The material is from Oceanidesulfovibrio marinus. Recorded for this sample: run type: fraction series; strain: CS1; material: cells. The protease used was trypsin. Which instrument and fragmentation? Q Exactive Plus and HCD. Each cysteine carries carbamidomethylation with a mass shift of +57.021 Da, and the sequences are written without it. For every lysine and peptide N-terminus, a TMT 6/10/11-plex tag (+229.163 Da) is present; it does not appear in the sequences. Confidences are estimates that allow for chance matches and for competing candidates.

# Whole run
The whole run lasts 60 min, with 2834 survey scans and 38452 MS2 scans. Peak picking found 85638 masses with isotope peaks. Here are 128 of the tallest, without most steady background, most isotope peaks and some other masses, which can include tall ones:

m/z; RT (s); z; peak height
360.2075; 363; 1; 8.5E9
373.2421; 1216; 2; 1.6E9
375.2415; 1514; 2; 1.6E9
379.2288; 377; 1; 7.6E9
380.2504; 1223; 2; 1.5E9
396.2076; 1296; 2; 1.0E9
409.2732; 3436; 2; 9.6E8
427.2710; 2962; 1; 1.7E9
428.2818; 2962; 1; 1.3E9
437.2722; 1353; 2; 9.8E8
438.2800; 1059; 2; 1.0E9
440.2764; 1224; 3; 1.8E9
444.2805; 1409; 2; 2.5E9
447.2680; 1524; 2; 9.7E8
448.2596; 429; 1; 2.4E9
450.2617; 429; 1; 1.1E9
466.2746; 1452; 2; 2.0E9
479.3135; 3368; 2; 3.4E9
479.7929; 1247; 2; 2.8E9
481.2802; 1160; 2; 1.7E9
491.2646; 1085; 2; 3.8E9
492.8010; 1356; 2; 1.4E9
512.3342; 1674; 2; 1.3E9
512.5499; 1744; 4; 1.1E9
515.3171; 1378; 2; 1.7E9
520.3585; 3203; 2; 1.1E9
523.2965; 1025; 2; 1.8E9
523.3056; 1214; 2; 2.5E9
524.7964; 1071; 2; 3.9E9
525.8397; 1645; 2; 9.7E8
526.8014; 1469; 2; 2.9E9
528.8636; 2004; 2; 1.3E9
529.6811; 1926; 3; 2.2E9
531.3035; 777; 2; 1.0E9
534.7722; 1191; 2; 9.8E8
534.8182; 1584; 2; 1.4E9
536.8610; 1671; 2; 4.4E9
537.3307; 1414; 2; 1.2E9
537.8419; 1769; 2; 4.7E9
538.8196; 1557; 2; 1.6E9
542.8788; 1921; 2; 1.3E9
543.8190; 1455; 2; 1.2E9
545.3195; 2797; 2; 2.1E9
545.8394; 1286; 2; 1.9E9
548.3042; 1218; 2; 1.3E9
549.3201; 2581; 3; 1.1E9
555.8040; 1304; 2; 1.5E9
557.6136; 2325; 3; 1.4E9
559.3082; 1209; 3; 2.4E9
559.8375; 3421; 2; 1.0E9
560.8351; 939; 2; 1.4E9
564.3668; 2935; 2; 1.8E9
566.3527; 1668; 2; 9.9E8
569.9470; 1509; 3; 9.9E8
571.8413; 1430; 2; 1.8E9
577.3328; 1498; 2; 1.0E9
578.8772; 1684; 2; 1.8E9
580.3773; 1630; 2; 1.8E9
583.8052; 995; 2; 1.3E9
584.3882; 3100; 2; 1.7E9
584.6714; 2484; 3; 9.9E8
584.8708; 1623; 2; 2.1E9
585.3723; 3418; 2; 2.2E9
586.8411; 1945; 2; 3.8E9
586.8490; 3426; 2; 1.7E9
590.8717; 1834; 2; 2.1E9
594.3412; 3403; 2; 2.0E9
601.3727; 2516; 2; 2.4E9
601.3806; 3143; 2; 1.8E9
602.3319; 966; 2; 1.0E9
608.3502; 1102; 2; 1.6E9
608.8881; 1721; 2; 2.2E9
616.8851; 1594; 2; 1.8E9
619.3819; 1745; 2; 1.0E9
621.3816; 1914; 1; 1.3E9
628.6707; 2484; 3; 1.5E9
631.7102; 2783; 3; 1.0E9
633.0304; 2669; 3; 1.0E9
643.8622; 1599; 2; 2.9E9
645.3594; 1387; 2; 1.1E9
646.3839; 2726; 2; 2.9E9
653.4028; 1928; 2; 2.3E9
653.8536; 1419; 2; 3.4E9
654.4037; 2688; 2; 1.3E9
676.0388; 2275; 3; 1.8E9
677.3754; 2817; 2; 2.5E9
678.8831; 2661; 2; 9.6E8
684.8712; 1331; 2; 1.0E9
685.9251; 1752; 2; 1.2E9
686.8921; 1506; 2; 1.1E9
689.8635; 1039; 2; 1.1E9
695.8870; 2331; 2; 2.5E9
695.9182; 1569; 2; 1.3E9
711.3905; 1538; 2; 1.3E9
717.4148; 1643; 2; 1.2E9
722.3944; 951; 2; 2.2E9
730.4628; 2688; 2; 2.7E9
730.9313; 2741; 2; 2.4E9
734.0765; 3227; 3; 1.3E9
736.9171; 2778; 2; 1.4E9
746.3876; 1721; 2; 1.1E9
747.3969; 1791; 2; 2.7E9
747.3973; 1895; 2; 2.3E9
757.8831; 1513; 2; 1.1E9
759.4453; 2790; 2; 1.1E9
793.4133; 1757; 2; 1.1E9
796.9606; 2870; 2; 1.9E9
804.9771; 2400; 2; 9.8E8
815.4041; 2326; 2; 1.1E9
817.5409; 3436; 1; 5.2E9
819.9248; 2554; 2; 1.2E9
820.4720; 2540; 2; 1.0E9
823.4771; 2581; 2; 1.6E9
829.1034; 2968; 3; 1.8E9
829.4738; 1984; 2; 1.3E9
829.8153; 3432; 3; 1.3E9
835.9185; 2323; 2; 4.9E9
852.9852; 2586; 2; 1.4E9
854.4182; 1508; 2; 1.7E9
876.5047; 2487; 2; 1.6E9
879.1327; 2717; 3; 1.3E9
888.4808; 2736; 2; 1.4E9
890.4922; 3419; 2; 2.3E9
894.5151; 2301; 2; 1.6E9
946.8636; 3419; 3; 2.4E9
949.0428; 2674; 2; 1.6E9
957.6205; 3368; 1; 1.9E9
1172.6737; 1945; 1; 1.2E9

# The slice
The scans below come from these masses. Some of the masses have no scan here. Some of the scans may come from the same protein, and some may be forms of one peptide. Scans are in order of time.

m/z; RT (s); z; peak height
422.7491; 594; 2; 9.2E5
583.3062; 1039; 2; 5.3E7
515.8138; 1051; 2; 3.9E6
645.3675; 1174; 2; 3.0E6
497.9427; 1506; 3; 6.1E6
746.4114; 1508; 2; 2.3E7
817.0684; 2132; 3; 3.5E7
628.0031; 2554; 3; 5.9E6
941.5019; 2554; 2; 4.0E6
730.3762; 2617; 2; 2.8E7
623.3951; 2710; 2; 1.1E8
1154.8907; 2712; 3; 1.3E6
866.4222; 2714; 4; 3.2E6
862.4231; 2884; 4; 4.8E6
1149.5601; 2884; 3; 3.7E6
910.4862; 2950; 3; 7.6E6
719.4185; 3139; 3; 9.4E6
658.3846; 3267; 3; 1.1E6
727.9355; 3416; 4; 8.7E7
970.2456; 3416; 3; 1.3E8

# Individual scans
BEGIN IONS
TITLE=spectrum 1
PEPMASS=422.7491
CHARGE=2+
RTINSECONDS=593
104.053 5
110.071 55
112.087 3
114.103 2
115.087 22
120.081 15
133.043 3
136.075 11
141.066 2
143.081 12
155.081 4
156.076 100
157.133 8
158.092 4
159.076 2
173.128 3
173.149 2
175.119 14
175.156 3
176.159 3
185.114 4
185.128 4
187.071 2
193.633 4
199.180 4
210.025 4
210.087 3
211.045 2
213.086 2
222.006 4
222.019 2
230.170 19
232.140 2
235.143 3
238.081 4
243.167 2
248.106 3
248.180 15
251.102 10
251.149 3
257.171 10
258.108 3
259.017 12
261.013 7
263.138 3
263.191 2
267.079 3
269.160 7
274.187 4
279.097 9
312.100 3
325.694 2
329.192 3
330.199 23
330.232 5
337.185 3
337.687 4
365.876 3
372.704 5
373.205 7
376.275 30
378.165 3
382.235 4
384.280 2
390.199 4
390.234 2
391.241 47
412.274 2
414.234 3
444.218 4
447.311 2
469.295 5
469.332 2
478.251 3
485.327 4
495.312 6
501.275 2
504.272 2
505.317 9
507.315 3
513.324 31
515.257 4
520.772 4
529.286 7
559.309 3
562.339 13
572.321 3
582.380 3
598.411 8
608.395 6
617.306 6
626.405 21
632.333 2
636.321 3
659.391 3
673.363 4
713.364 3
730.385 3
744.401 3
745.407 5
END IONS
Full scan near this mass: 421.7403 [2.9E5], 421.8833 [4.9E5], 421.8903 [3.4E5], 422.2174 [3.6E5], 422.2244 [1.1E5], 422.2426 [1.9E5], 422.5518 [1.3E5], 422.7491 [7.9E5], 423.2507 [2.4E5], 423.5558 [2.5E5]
Annotation: nothing assigned
Candidates, best first: unassigned

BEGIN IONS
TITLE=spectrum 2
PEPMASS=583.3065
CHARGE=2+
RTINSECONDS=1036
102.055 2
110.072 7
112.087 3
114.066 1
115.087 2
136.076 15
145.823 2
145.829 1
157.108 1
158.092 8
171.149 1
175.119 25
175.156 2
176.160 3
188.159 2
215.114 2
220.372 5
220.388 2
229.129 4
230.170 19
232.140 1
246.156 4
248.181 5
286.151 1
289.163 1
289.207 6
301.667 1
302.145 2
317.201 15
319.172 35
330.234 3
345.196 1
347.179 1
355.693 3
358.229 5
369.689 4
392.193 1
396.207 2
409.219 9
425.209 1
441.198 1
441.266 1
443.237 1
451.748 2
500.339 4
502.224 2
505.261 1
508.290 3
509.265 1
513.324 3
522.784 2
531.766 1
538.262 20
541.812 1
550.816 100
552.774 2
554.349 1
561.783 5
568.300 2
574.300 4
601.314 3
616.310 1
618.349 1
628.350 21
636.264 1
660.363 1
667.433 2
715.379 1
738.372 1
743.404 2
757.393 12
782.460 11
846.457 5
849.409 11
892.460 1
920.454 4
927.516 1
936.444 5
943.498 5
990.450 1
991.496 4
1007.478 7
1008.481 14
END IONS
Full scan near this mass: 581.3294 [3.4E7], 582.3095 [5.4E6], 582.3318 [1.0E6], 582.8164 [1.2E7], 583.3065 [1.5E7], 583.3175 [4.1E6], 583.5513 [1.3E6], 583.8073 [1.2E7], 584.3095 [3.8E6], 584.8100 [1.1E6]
Annotation: 175.119 is y1, 246.156 is y2, 409.219 is y3, 538.262 is y4, 849.409 is y7, 425.209 is y7++, 317.201 is b1, 513.324 is b3, 628.350 is b4, 757.393 is b5, 920.454 is b6, 991.496 is b7, 157.108 is y1-H2O, 158.092 is y1-NH3, 229.129 is y2-NH3, 392.193 is y3-NH3, 636.264 is y5-NH3, 289.207 is a1, 892.460 is a6, 574.300 is precursor-H2O++, 441.198 is internal PVDE, 102.055 is imm. E, 112.087 is imm. R-NH3, 136.076 is imm. Y, 230.170 is whole tag
Candidates, best first:
1. SPVDEYAR [99%]
Likely also present: QM[Oxidation]IIDSGR, charge 2, m/z 582.82; its peaks: 232.140 is y2, 319.172 is y3, 505.261 is b2, 618.349 is b3, 660.363 is y6, 846.457 is b5

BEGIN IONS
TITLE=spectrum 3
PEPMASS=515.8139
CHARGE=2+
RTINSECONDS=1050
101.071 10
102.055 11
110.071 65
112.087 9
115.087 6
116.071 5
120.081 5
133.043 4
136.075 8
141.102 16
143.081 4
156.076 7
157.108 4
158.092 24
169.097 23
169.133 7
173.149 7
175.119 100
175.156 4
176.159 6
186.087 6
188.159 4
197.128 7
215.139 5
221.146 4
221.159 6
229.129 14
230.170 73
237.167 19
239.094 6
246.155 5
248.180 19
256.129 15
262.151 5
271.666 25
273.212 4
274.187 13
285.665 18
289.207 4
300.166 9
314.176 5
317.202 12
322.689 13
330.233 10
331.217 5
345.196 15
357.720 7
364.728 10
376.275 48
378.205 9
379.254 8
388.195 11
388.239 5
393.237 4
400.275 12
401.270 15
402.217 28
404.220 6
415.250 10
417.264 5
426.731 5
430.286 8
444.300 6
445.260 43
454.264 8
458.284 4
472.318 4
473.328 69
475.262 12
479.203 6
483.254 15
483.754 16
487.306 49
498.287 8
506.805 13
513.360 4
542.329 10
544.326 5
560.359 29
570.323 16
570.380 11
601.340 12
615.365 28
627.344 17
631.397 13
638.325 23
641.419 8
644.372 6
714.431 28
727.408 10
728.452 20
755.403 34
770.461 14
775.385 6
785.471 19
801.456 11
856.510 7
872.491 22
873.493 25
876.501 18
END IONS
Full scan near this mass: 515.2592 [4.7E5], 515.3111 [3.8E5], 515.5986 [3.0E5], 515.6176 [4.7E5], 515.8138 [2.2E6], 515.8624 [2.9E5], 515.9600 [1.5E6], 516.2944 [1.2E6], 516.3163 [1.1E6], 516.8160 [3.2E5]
Annotation: 175.119 is y1, 246.155 is y2, 601.340 is y7, 357.720 is y8++, 317.202 is b1, 430.286 is b2, 487.306 is b3, 544.326 is b4, 615.365 is b5, 714.431 is b6, 785.471 is b7, 856.510 is b8, 157.108 is y1-H2O, 158.092 is y1-NH3, 229.129 is y2-NH3, 300.166 is y3-NH3, 289.207 is a1, 506.805 is precursor-H2O++, 186.087 is internal GGA, 112.087 is imm. R-NH3, 230.170 is whole tag
Candidates, best first:
1. SLGGAVAAR [99%]

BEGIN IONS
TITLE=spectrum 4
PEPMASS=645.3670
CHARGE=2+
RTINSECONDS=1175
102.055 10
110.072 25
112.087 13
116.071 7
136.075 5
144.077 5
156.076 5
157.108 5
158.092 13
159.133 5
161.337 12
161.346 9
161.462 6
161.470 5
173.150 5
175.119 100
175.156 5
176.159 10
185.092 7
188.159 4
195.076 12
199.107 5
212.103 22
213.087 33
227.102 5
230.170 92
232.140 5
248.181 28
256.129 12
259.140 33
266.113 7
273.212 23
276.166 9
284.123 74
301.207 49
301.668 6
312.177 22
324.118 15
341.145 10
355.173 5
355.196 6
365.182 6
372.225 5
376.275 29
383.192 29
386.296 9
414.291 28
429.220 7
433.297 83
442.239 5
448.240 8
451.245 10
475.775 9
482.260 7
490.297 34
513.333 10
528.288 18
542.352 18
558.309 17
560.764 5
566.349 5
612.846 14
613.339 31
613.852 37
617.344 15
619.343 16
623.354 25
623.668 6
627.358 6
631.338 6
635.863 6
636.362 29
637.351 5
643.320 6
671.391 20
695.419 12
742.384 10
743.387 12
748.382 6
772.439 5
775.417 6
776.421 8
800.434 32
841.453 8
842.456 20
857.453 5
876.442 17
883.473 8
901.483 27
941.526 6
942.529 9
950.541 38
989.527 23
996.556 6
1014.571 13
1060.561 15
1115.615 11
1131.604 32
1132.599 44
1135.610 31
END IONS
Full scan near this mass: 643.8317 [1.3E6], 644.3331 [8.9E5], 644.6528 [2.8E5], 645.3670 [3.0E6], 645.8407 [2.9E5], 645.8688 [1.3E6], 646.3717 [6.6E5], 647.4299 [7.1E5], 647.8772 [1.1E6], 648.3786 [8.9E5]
Annotation: 175.119 is y1, 276.166 is y2, 490.297 is y4, 619.343 is y5, 748.382 is y6, 876.442 is y7, 989.527 is y8, 301.207 is b1, 414.291 is b2, 542.352 is b3, 671.391 is b4, 800.434 is b5, 901.483 is b6, 1014.571 is b7, 1115.615 is b8, 157.108 is y1-H2O, 158.092 is y1-NH3, 259.140 is y2-NH3, 372.225 is y3-NH3, 883.473 is b6-H2O, 996.556 is b7-H2O, 273.212 is a1, 386.296 is a2, 772.439 is a5, 636.362 is precursor-H2O++, 102.055 is imm. E, 112.087 is imm. R-NH3, 230.170 is whole tag
Candidates, best first:
1. AIQQ[Deamidated]ETITR [99%]

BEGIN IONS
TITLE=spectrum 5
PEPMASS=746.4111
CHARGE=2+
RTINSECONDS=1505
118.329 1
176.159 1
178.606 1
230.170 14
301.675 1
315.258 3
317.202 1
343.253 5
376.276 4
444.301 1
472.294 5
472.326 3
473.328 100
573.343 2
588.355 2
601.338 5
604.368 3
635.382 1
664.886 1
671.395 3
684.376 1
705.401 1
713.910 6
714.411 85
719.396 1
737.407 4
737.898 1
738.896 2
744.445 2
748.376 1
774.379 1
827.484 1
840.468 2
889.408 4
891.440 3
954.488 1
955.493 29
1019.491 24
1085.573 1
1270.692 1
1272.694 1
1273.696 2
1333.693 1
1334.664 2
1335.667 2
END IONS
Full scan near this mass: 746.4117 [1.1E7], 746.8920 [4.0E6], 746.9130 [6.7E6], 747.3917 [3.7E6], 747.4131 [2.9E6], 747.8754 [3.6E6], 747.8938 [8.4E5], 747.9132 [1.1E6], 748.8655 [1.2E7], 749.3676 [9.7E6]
Annotation: 376.276 is y1, 473.328 is y2, 588.355 is y3, 744.445 is y5, 343.253 is b1, 472.294 is b2, 601.338 is b3, 748.376 is b4, 1019.491 is b7, 827.484 is y6-CH4SO, 1085.573 is y8-CH4SO, 684.376 is b4-CH4SO, 840.468 is b6-CH4SO, 955.493 is b7-CH4SO, 315.258 is a1, 444.301 is a2, 573.343 is a3, 714.411 is precursor-CH4SO++, 737.407 is precursor-H2O++, 737.898 is precursor-NH3++, 230.170 is whole tag
Candidates, best first:
1. LEEM[Oxidation]GVDPK [99%]

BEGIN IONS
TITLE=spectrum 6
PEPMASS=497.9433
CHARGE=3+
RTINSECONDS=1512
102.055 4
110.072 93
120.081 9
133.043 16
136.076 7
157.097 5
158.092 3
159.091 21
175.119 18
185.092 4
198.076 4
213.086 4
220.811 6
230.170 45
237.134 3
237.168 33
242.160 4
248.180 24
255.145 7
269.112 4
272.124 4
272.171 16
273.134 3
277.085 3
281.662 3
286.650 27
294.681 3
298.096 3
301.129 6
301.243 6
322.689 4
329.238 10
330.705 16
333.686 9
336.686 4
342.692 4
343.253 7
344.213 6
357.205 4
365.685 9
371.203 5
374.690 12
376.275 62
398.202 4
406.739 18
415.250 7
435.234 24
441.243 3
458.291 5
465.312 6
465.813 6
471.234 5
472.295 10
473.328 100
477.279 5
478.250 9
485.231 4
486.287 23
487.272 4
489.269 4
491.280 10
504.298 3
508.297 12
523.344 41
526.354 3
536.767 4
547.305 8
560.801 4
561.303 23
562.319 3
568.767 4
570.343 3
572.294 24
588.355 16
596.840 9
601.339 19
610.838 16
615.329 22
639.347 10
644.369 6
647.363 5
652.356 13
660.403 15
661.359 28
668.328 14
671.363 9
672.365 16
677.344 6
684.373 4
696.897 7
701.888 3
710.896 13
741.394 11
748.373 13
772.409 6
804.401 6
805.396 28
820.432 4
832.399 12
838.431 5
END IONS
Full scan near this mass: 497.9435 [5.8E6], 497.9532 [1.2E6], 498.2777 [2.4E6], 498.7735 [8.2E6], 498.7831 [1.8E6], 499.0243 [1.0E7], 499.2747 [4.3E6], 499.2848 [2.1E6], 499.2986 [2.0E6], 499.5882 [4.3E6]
Same neutral mass as scan 5, in a different charge state and at about the same time. The peaks in common include scan 5's b1, b2, b3, b4, y1, y2 and y3.
Annotation: 376.275 is y1, 473.328 is y2, 237.168 is y2++, 588.355 is y3, 294.681 is y3++, 344.213 is y4++, 343.253 is b1, 472.295 is b2, 601.339 is b3, 748.373 is b4, 805.396 is b5, 570.343 is y3-H2O, 684.373 is b4-CH4SO, 741.394 is b5-CH4SO, 272.124 is internal GVD, 102.055 is imm. E, 230.170 is whole tag
Candidates, best first:
1. LEEM[Oxidation]GVDPK [99%]

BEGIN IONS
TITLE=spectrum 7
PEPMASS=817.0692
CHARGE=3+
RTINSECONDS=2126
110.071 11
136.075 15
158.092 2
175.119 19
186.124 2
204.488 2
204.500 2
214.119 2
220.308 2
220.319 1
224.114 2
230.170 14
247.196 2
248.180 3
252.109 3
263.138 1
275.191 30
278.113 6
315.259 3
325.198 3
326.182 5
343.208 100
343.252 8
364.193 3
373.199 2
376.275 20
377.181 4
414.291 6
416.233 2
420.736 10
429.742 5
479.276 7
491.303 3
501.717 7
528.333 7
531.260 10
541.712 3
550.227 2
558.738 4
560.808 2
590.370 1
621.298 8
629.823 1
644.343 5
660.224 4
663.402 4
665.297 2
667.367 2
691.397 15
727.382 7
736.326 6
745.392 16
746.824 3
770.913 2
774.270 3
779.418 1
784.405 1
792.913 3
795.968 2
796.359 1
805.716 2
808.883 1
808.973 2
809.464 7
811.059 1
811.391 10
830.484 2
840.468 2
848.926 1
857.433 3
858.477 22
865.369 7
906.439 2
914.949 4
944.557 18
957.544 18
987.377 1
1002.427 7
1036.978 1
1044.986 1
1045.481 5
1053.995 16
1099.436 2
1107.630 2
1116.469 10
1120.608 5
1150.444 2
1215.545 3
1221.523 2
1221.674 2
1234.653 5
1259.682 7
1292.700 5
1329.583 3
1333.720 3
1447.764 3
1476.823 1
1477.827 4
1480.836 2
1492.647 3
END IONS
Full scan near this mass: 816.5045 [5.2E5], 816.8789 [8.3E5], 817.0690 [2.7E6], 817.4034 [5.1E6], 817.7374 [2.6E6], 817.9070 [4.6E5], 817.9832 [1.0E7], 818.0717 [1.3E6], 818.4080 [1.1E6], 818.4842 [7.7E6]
Annotation: 175.119 is y1, 343.208 is y3, 621.298 is y5, 736.326 is y6, 865.369 is y7, 1002.427 is y8, 501.717 is y8++, 1116.469 is y9, 558.738 is y9++, 1215.545 is y10, 1329.583 is y11, 665.297 is y11++, 1492.647 is y12, 746.824 is y12++, 796.359 is y13++, 416.233 is b2, 531.260 is b3, 644.343 is b4, 745.392 is b5, 858.477 is b6, 957.544 is b7, 1120.608 is b8, 1234.653 is b9, 1333.720 is b10, 1447.764 is b11, 792.913 is b12++, 857.433 is b13++, 914.949 is b14++, 1053.995 is b16++, 158.092 is y1-NH3, 325.198 is y3-H2O, 326.182 is y3-NH3, 1099.436 is y9-NH3, 550.227 is y9-NH3++, 727.382 is b5-H2O, 840.468 is b6-H2O, 784.405 is b12-NH3++, 848.926 is b13-NH3++, 906.439 is b14-NH3++, 1044.986 is b16-H2O++, 1045.481 is b16-NH3++, 830.484 is a6, 811.059 is precursor-H2O+++, 811.391 is precursor-NH3+++, 186.124 is internal NV-CO, 214.119 is internal NV, 224.114 is internal NH-CO, 252.109 is internal NH, 263.138 is internal VY, 278.113 is internal YN, 377.181 is internal VYN, 110.071 is imm. H, 136.075 is imm. Y, 230.170 is whole tag
Candidates, best first:
1. GEDLTIVYNVNHEDYDPAR [99%]

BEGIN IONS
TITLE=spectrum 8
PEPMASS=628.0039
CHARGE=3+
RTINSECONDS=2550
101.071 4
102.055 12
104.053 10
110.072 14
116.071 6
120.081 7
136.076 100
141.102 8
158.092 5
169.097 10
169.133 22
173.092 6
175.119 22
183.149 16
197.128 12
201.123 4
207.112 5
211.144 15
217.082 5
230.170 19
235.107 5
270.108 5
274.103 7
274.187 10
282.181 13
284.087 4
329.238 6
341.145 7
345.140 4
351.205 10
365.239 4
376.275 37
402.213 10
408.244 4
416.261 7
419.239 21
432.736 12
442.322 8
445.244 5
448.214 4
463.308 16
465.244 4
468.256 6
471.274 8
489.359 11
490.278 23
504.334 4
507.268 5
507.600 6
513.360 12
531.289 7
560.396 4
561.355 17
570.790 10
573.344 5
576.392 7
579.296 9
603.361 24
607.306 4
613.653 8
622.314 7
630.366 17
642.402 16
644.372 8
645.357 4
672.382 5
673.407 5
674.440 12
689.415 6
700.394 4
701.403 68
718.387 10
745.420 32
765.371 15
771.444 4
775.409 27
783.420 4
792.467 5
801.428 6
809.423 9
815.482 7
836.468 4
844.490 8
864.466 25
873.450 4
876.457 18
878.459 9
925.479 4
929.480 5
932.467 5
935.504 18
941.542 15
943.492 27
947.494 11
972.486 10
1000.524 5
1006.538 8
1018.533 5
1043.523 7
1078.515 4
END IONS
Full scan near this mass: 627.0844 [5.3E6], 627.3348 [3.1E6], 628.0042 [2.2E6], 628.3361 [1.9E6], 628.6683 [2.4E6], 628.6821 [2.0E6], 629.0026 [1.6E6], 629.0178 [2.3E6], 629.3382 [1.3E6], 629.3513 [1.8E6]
Annotation: 175.119 is y1, 419.239 is y3, 490.278 is y4, 603.361 is y5, 718.387 is y6, 775.409 is y7, 876.457 is y8, 947.494 is y9, 1018.533 is y10, 573.344 is b3, 630.366 is b4, 701.403 is b5, 864.466 is b6, 935.504 is b7, 1006.538 is b8, 158.092 is y1-NH3, 402.213 is y3-NH3, 929.480 is y9-H2O, 465.244 is y9-H2O++, 1000.524 is y10-H2O, 673.407 is a5, 836.468 is a6, 274.103 is internal TGD, 282.181 is internal IAP, 345.140 is internal ATGD, 102.055 is imm. E, 120.081 is imm. F, 136.076 is imm. Y, 230.170 is whole tag
Candidates, best first:
1. TLEGAYAATGDIAPFR [99%]
Likely also present: VLAEEGDPVTLDQLR, charge 3, m/z 628.68; its peaks: 416.261 is y3, 442.322 is b2, 513.360 is b3, 531.289 is y4, 642.402 is b4, 644.372 is y5, 745.420 is y6, 771.444 is b5, 844.490 is y7, 941.542 is y8, 943.492 is b7

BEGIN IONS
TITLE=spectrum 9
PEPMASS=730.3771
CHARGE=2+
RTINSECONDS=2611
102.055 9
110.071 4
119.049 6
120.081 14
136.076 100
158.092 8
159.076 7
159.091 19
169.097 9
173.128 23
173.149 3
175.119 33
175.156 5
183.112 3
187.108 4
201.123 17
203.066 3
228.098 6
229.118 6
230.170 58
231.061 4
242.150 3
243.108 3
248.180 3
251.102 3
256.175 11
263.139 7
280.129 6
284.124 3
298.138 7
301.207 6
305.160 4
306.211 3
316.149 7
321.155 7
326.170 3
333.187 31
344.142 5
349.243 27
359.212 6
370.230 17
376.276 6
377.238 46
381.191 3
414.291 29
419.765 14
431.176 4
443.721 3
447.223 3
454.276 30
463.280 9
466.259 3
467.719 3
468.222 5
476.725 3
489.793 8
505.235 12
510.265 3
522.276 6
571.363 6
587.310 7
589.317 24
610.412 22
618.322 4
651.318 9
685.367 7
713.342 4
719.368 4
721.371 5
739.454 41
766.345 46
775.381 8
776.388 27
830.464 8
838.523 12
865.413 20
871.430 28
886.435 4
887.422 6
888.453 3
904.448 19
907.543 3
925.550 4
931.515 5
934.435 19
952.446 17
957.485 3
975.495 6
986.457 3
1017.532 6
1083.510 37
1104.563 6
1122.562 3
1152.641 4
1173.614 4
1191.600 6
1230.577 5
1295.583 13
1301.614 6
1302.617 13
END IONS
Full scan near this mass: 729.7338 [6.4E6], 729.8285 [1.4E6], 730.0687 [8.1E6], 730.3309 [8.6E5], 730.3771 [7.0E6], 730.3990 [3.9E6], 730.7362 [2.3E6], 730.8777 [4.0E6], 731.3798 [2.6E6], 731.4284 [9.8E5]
Annotation: 175.119 is y1, 685.367 is y5, 871.430 is y7, 986.457 is y8, 1083.510 is y9, 377.238 is b1, 589.317 is b3, 775.381 is b5, 975.495 is b7, 1122.562 is b8, 158.092 is y1-NH3, 321.155 is y2-NH3, 468.222 is y3-NH3, 957.485 is b7-H2O, 1104.563 is b8-H2O, 349.243 is a1, 721.371 is precursor-H2O++, 102.055 is imm. E, 120.081 is imm. F, 136.076 is imm. Y, 230.170 is whole tag
Candidates, best first:
1. FPDGELSFYR [99%]

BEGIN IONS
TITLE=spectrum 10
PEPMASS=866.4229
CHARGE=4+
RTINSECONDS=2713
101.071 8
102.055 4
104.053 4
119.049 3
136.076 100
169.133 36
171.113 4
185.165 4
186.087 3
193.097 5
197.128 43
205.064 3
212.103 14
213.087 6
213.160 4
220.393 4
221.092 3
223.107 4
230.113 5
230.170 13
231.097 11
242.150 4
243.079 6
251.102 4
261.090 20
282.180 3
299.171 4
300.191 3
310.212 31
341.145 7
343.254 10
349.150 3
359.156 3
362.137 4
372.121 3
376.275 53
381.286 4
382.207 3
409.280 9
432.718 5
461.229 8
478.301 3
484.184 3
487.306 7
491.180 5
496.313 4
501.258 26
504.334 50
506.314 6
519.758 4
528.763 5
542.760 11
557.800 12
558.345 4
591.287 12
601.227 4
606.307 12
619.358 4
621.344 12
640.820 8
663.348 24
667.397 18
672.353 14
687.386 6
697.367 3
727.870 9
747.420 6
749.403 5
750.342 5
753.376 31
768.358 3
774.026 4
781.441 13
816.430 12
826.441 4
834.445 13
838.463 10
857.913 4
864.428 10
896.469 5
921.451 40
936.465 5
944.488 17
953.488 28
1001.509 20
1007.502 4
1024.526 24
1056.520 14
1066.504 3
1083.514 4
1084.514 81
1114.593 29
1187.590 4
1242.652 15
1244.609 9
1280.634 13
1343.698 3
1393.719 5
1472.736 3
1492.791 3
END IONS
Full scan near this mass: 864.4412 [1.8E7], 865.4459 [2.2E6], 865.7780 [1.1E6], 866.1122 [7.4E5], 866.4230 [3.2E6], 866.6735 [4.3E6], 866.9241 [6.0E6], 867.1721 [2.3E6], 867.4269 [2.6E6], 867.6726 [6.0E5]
Annotation: 376.275 is y1, 504.334 is y2, 667.397 is y3, 781.441 is y4, 896.469 is y5, 953.488 is y6, 1024.526 is y7, 1187.590 is y8, 1244.609 is y9, 768.358 is y12++, 343.254 is b1, 506.314 is b2, 621.344 is b3, 749.403 is b4, 864.428 is b5, 921.451 is b6, 1084.514 is b7, 1280.634 is b9, 1393.719 is b10, 1492.791 is b11, 487.306 is y2-NH3, 936.465 is y6-NH3, 1007.502 is y7-NH3, 1066.504 is b7-H2O, 1056.520 is a7, 169.133 is internal PV-CO, 185.165 is internal VL-CO, 186.087 is internal GQ, 193.097 is internal GY-CO, 197.128 is internal PV, 205.064 is internal GM[Oxidation], 213.160 is internal VL, 221.092 is internal GY, 223.107 is internal SY-CO, 251.102 is internal SY, 282.180 is internal LVS-H2O, 300.191 is internal LVS, 310.212 is internal PVL, 349.150 is internal YGQ, 409.280 is internal PVLV, 496.313 is internal PVLVS, 101.071 is imm. Q, 104.053 is imm. M, 136.076 is imm. Y, 230.170 is whole tag
Candidates, best first:
1. IYDQDGYPVLVSYGQSGM[Oxidation]GYAGDNYQK [99%]

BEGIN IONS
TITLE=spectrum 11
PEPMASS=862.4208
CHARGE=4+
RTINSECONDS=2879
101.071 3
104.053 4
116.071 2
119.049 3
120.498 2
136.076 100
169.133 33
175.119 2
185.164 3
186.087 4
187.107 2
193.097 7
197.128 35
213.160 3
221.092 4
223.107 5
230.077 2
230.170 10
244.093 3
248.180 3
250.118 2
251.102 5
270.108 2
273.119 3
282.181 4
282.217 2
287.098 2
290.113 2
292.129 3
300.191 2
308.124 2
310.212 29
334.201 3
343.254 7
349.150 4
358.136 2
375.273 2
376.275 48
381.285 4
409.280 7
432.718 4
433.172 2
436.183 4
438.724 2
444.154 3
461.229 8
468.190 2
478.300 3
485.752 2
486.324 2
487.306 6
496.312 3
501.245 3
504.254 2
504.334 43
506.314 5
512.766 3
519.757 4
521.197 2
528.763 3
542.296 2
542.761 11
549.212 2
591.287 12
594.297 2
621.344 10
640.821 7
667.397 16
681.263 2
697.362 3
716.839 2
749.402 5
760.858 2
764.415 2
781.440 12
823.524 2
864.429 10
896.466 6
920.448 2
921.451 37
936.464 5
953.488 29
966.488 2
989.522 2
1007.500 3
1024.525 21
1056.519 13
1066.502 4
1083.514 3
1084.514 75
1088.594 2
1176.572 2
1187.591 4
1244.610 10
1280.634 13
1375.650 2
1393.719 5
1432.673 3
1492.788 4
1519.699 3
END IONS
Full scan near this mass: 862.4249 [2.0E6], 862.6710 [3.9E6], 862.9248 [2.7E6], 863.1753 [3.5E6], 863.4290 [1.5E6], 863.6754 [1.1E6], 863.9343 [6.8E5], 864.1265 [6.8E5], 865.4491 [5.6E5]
Against scan 10, this peptide measures about 16.01 Da lighter. Recurring here: scan 10's y2, y3, y4, y5, y6, y7, y8 and y9.
Annotation: 376.275 is y1, 504.334 is y2, 667.397 is y3, 334.201 is y3++, 781.440 is y4, 896.466 is y5, 953.488 is y6, 1024.525 is y7, 512.766 is y7++, 1187.591 is y8, 594.297 is y8++, 1244.610 is y9, 1375.650 is y10, 1432.673 is y11, 716.839 is y11++, 1519.699 is y12, 343.254 is b1, 506.314 is b2, 621.344 is b3, 749.402 is b4, 864.429 is b5, 921.451 is b6, 1084.514 is b7, 1280.634 is b9, 1393.719 is b10, 1492.788 is b11, 486.324 is y2-H2O, 487.306 is y2-NH3, 764.415 is y4-NH3, 936.464 is y6-NH3, 1007.500 is y7-NH3, 504.254 is y7-NH3++, 1066.502 is b7-H2O, 1056.519 is a7, 169.133 is internal PV-CO, 185.164 is internal VL-CO, 186.087 is internal GQ, 187.107 is internal VS, 193.097 is internal GY-CO, 197.128 is internal PV, 213.160 is internal VL, 221.092 is internal GY, 223.107 is internal SY-CO, 230.077 is internal DN, 244.093 is internal DQ, 251.102 is internal SY, 273.119 is internal GQS, 282.181 is internal LVS-H2O, 287.098 is internal GDN, 290.113 is internal SYG-H2O, 292.129 is internal YQ, 300.191 is internal LVS, 308.124 is internal SYG, 310.212 is internal PVL, 349.150 is internal YGQ, 358.136 is internal AGDN, 409.280 is internal PVLV, 433.172 is internal DGYP, 436.183 is internal SYGQ, 496.312 is internal PVLVS, 521.197 is internal DNYQ, 101.071 is imm. Q, 104.053 is imm. M, 136.076 is imm. Y, 230.170 is whole tag
Candidates, best first:
1. IYDQDGYPVLVSYGQSGMGYAGDNYQK [99%]

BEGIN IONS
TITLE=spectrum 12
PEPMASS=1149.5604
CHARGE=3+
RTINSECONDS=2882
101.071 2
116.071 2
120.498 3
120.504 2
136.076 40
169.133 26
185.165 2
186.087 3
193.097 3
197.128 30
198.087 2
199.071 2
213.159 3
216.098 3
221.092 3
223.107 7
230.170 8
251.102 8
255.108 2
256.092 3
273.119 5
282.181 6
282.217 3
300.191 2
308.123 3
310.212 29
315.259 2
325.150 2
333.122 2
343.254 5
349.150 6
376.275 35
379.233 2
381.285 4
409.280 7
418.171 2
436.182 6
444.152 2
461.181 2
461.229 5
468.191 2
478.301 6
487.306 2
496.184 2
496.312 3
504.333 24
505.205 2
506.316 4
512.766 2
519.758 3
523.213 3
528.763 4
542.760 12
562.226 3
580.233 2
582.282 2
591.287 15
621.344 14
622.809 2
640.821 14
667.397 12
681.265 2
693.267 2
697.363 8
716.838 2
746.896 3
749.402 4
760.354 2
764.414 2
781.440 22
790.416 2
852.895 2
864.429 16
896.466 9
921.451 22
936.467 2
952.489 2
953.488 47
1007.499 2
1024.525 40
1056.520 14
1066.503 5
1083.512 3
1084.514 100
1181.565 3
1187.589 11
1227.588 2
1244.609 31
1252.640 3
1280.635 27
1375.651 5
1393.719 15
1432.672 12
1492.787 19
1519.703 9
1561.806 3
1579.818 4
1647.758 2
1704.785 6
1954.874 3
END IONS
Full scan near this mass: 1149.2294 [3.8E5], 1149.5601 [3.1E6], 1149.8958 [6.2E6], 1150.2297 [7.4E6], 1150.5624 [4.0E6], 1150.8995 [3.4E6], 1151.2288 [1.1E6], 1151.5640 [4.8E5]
Same neutral mass as scan 11, in a different charge state and at about the same time. Shared peaks include scan 11's y7, y7++, y8, y9, y10, y11, y11++ and y12.
Annotation: 376.275 is y1, 504.333 is y2, 667.397 is y3, 781.440 is y4, 896.466 is y5, 953.488 is y6, 1024.525 is y7, 512.766 is y7++, 1187.589 is y8, 1244.609 is y9, 622.809 is y9++, 1375.651 is y10, 1432.672 is y11, 716.838 is y11++, 1519.703 is y12, 760.354 is y12++, 1647.758 is y13, 1704.785 is y14, 852.895 is y14++, 1954.874 is y16, 343.254 is b1, 506.316 is b2, 621.344 is b3, 749.402 is b4, 864.429 is b5, 921.451 is b6, 1084.514 is b7, 1181.565 is b8, 1280.635 is b9, 1393.719 is b10, 1492.787 is b11, 1579.818 is b12, 487.306 is y2-NH3, 764.414 is y4-NH3, 936.467 is y6-NH3, 1007.499 is y7-NH3, 1227.588 is y9-NH3, 1066.503 is b7-H2O, 1561.806 is b12-H2O, 315.259 is a1, 1056.520 is a7, 1252.640 is a9, 169.133 is internal PV-CO, 185.165 is internal VL-CO, 186.087 is internal GQ, 193.097 is internal GY-CO, 197.128 is internal PV, 198.087 is internal QS-H2O, 213.159 is internal VL, 216.098 is internal QS, 221.092 is internal GY, 223.107 is internal SY-CO, 251.102 is internal SY, 255.108 is internal GQS-H2O, 273.119 is internal GQS, 282.181 is internal LVS-H2O, 300.191 is internal LVS, 308.123 is internal SYG, 310.212 is internal PVL, 333.122 is internal SGMG, 349.150 is internal YGQ, 409.280 is internal PVLV, 436.182 is internal SYGQ, 496.312 is internal PVLVS, 101.071 is imm. Q, 136.076 is imm. Y, 230.170 is whole tag
Candidates, best first:
1. IYDQDGYPVLVSYGQSGMGYAGDNYQK [99%]

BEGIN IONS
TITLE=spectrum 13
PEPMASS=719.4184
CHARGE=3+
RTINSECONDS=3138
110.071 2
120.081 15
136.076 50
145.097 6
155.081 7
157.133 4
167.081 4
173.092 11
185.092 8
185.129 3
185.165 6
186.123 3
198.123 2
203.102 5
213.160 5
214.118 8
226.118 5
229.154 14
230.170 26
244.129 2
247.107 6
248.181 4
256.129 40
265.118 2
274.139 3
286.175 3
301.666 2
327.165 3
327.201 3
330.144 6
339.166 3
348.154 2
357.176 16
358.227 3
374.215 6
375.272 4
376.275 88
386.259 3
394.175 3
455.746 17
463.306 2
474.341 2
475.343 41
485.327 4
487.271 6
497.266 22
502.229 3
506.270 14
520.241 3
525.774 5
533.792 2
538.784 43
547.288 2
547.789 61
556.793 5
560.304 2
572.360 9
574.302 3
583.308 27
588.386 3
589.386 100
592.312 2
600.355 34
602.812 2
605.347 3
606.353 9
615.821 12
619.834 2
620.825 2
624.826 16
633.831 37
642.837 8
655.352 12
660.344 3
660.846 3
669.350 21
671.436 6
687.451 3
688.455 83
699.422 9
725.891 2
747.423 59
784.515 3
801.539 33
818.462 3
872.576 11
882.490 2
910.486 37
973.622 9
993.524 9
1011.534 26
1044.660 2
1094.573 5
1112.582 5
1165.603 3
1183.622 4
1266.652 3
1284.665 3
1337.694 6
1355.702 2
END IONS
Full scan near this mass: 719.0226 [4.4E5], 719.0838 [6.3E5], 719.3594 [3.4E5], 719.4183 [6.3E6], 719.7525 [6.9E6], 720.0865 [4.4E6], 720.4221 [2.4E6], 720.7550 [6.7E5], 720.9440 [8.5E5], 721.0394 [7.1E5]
Annotation: 376.275 is y1, 475.343 is y2, 589.386 is y3, 688.455 is y4, 801.539 is y5, 872.576 is y6, 973.622 is y7, 1044.660 is y8, 358.227 is b1, 487.271 is b2, 600.355 is b3, 747.423 is b4, 910.486 is b5, 1011.534 is b6, 1112.582 is b7, 1183.622 is b8, 1284.665 is b9, 1355.702 is b10, 784.515 is y5-NH3, 993.524 is b6-H2O, 1094.573 is b7-H2O, 1165.603 is b8-H2O, 1266.652 is b9-H2O, 1337.694 is b10-H2O, 572.360 is a3, 882.490 is a5, 145.097 is internal TA-CO, 155.081 is internal TA-H2O, 157.133 is internal AI-CO, 173.092 is internal TA, 185.092 is internal TT-H2O, 185.129 is internal AI, 185.165 is internal IV-CO, 186.123 is internal VN-CO, 203.102 is internal TT, 213.160 is internal IV, 214.118 is internal VN, 226.118 is internal ATA-H2O, 244.129 is internal ATA, 247.107 is internal YT-H2O, 256.129 is internal TTA-H2O, 265.118 is internal YT, 274.139 is internal TTA, 286.175 is internal TAI, 327.201 is internal IVN, 120.081 is imm. F, 136.076 is imm. Y, 230.170 is whole tag
Candidates, best first:
1. QELFYTTATAIVNVK [99%]

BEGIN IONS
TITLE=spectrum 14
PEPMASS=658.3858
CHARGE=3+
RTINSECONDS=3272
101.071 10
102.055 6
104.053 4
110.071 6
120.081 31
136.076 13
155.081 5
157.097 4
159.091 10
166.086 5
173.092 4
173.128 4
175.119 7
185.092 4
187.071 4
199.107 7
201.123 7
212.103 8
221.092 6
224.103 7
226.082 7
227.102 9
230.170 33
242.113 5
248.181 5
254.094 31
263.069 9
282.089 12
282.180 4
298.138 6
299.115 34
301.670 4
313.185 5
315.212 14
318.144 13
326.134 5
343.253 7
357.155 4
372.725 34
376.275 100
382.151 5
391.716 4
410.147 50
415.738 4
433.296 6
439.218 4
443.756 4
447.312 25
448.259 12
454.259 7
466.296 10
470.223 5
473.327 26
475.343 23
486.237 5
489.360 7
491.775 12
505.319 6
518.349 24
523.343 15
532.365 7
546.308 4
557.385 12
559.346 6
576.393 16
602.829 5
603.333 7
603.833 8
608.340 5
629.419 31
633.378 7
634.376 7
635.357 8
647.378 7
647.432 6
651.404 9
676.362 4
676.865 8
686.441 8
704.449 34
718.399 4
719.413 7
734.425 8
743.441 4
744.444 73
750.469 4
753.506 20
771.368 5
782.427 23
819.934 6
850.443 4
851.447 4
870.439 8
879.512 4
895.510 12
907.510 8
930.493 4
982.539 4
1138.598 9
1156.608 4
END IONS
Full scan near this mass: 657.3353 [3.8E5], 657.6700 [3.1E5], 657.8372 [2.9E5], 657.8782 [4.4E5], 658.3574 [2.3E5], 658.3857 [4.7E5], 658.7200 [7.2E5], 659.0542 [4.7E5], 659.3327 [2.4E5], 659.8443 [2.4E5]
Annotation: 376.275 is y1, 475.343 is y2, 576.393 is y3, 647.432 is y4, 704.449 is y5, 635.357 is b3, 782.427 is b4, 895.510 is b5, 982.539 is b6, 1156.608 is b8, 629.419 is y4-H2O, 315.212 is y4-H2O++, 686.441 is y5-H2O, 1138.598 is b8-H2O, 102.055 is imm. E, 120.081 is imm. F, 136.076 is imm. Y, 230.170 is whole tag
Candidates, best first:
1. YIEFLSSSIGATVK [98%]

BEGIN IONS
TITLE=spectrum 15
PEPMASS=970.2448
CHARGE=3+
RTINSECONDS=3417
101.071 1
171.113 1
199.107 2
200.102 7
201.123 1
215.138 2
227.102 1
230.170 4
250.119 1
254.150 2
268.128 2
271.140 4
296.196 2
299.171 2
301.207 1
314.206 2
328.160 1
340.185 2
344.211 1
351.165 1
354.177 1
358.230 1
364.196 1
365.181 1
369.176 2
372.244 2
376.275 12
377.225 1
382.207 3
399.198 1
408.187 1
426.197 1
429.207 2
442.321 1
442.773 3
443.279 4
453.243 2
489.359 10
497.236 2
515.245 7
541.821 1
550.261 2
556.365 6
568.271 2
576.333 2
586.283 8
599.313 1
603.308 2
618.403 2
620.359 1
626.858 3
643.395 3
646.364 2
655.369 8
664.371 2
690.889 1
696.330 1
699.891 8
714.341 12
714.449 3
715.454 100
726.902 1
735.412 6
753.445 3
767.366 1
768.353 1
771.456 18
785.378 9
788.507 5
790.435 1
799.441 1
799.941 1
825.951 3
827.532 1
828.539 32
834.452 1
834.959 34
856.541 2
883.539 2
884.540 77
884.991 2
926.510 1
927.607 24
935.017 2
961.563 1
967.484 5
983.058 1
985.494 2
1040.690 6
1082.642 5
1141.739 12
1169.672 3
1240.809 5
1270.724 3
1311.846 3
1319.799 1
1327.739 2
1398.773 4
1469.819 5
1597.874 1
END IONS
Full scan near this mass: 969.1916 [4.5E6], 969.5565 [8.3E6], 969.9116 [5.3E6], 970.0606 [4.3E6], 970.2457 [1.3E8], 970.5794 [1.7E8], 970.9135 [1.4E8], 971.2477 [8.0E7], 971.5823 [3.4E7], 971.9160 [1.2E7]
Annotation: 376.275 is y1, 489.359 is y2, 618.403 is y3, 715.454 is y4, 358.230 is y4++, 828.539 is y5, 927.607 is y6, 1040.690 is y7, 1141.739 is y8, 1240.809 is y9, 1311.846 is y10, 301.207 is b1, 372.244 is b2, 443.279 is b3, 556.365 is b4, 643.395 is b5, 771.456 is b6, 884.540 is b7, 1082.642 is b9, 1169.672 is b10, 1270.724 is b11, 1327.739 is b12, 1398.773 is b13, 1469.819 is b14, 1597.874 is b15, 753.445 is b6-H2O, 856.541 is a7, 171.113 is internal AV, 199.107 is internal PT, 200.102 is internal AQ, 201.123 is internal LS, 215.138 is internal TL, 227.102 is internal PE, 271.140 is internal AAQ, 296.196 is internal VTL-H2O, 299.171 is internal QAV, 314.206 is internal VTL, 328.160 is internal GAAQ, 340.185 is internal LPE, 515.245 is internal PTSTGA, 101.071 is imm. Q, 230.170 is whole tag
Candidates, best first:
1. AAALSQIPTSTGAAQAVTLVLPELK [99%]

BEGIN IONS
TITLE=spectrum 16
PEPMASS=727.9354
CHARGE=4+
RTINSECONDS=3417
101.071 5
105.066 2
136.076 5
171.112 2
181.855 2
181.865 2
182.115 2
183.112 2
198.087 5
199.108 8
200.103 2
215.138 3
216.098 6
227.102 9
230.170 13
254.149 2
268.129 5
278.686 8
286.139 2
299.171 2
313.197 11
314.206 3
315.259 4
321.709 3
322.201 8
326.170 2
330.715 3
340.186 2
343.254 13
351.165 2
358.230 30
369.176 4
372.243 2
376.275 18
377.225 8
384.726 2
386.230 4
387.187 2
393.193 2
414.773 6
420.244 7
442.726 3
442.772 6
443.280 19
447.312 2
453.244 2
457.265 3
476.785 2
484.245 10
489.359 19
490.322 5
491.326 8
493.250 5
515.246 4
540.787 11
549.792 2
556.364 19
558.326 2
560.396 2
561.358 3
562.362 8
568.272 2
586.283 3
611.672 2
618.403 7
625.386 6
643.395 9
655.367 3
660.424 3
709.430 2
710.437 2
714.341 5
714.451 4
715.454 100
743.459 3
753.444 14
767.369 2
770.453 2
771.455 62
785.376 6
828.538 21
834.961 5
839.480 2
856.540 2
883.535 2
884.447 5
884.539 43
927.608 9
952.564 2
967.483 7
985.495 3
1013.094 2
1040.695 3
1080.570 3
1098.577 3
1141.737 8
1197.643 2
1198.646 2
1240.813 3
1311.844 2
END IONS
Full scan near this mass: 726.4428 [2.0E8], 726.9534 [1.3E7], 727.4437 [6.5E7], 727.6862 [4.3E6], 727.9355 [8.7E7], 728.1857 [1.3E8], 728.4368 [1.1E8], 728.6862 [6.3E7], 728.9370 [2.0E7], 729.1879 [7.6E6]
The same neutral mass as scan 15, at another charge and at about the same time. Shared peaks include that scan's y4, y4++, y5, y6, y7, y8, y9 and y10.
Annotation: 376.275 is y1, 489.359 is y2, 618.403 is y3, 715.454 is y4, 358.230 is y4++, 828.538 is y5, 414.773 is y5++, 927.608 is y6, 1040.695 is y7, 1141.737 is y8, 1240.813 is y9, 1311.844 is y10, 1013.094 is y18++, 372.243 is b2, 443.280 is b3, 556.364 is b4, 643.395 is b5, 771.455 is b6, 884.539 is b7, 562.362 is y8-H2O++, 625.386 is b5-H2O, 753.444 is b6-H2O, 743.459 is a6, 856.540 is a7, 171.112 is internal AV, 198.087 is internal SQ-H2O, 199.108 is internal PT, 200.103 is internal AQ, 215.138 is internal TL, 216.098 is internal SQ, 227.102 is internal PE, 268.129 is internal PTS-H2O, 286.139 is internal PTS, 299.171 is internal QAV, 314.206 is internal VTL, 340.186 is internal LPE, 387.187 is internal PTST, 515.246 is internal PTSTGA, 101.071 is imm. Q, 230.170 is whole tag
Candidates, best first:
1. AAALSQIPTSTGAAQAVTLVLPELK [99%]

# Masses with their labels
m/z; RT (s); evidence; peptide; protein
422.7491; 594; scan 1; unknown; -
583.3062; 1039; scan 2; SPVDEYAR; gap
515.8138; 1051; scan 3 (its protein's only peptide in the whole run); SLGGAVAAR; Alpha/beta hydrolase (A0A6P1ZJ35) (rests on one peptide)
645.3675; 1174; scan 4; AIQQ[Deamidated]ETITR; DUF6844 domain-containing protein (A0ABX6NI89)
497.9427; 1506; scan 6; LEEM[Oxidation]GVDPK; DUF6844 domain-containing protein (A0ABX6NI89)
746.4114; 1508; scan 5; LEEM[Oxidation]GVDPK; DUF6844 domain-containing protein (A0ABX6NI89)
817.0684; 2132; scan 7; GEDLTIVYNVNHEDYDPAR; gap
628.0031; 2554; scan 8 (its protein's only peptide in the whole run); TLEGAYAATGDIAPFR; queA (rests on one peptide)
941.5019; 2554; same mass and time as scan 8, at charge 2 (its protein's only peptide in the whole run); TLEGAYAATGDIAPFR; queA (rests on one peptide)
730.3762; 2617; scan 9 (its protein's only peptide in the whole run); FPDGELSFYR; NAD(P)/FAD-dependent oxidoreductase (A0ABX6NGR4) (rests on one peptide)
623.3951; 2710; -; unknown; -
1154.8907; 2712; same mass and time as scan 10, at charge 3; IYDQDGYPVLVSYGQSGM[Oxidation]GYAGDNYQK; DUF6844 domain-containing protein (A0ABX6NI89)
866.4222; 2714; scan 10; IYDQDGYPVLVSYGQSGM[Oxidation]GYAGDNYQK; DUF6844 domain-containing protein (A0ABX6NI89)
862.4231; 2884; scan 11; IYDQDGYPVLVSYGQSGMGYAGDNYQK; DUF6844 domain-containing protein (A0ABX6NI89)
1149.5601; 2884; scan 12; IYDQDGYPVLVSYGQSGMGYAGDNYQK; DUF6844 domain-containing protein (A0ABX6NI89)
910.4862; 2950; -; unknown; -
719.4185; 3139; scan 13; QELFYTTATAIVNVK; DUF6844 domain-containing protein (A0ABX6NI89)
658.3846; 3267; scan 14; YIEFLSSSIGATVK; DUF6844 domain-containing protein (A0ABX6NI89)
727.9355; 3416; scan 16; AAALSQIPTSTGAAQAVTLVLPELK; gap
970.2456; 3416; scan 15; AAALSQIPTSTGAAQAVTLVLPELK; gap

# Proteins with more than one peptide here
- Scans 2, 7, 15 and 16: 3 peptides of Glyceraldehyde-3-phosphate dehydrogenase (gap, A0A6P1ZG86). These scans cover residues 36-43, 125-143 and 201-225 of its 331 residues.
- Scans 4, 5, 6, 10, 11, 12, 13 and 14: 5 peptides of DUF6844 domain-containing protein (E8L03_15725, A0ABX6NI89). These scans cover residues 194-208, 233-246, 288-296, 313-321 and 402-428 of its 581 residues.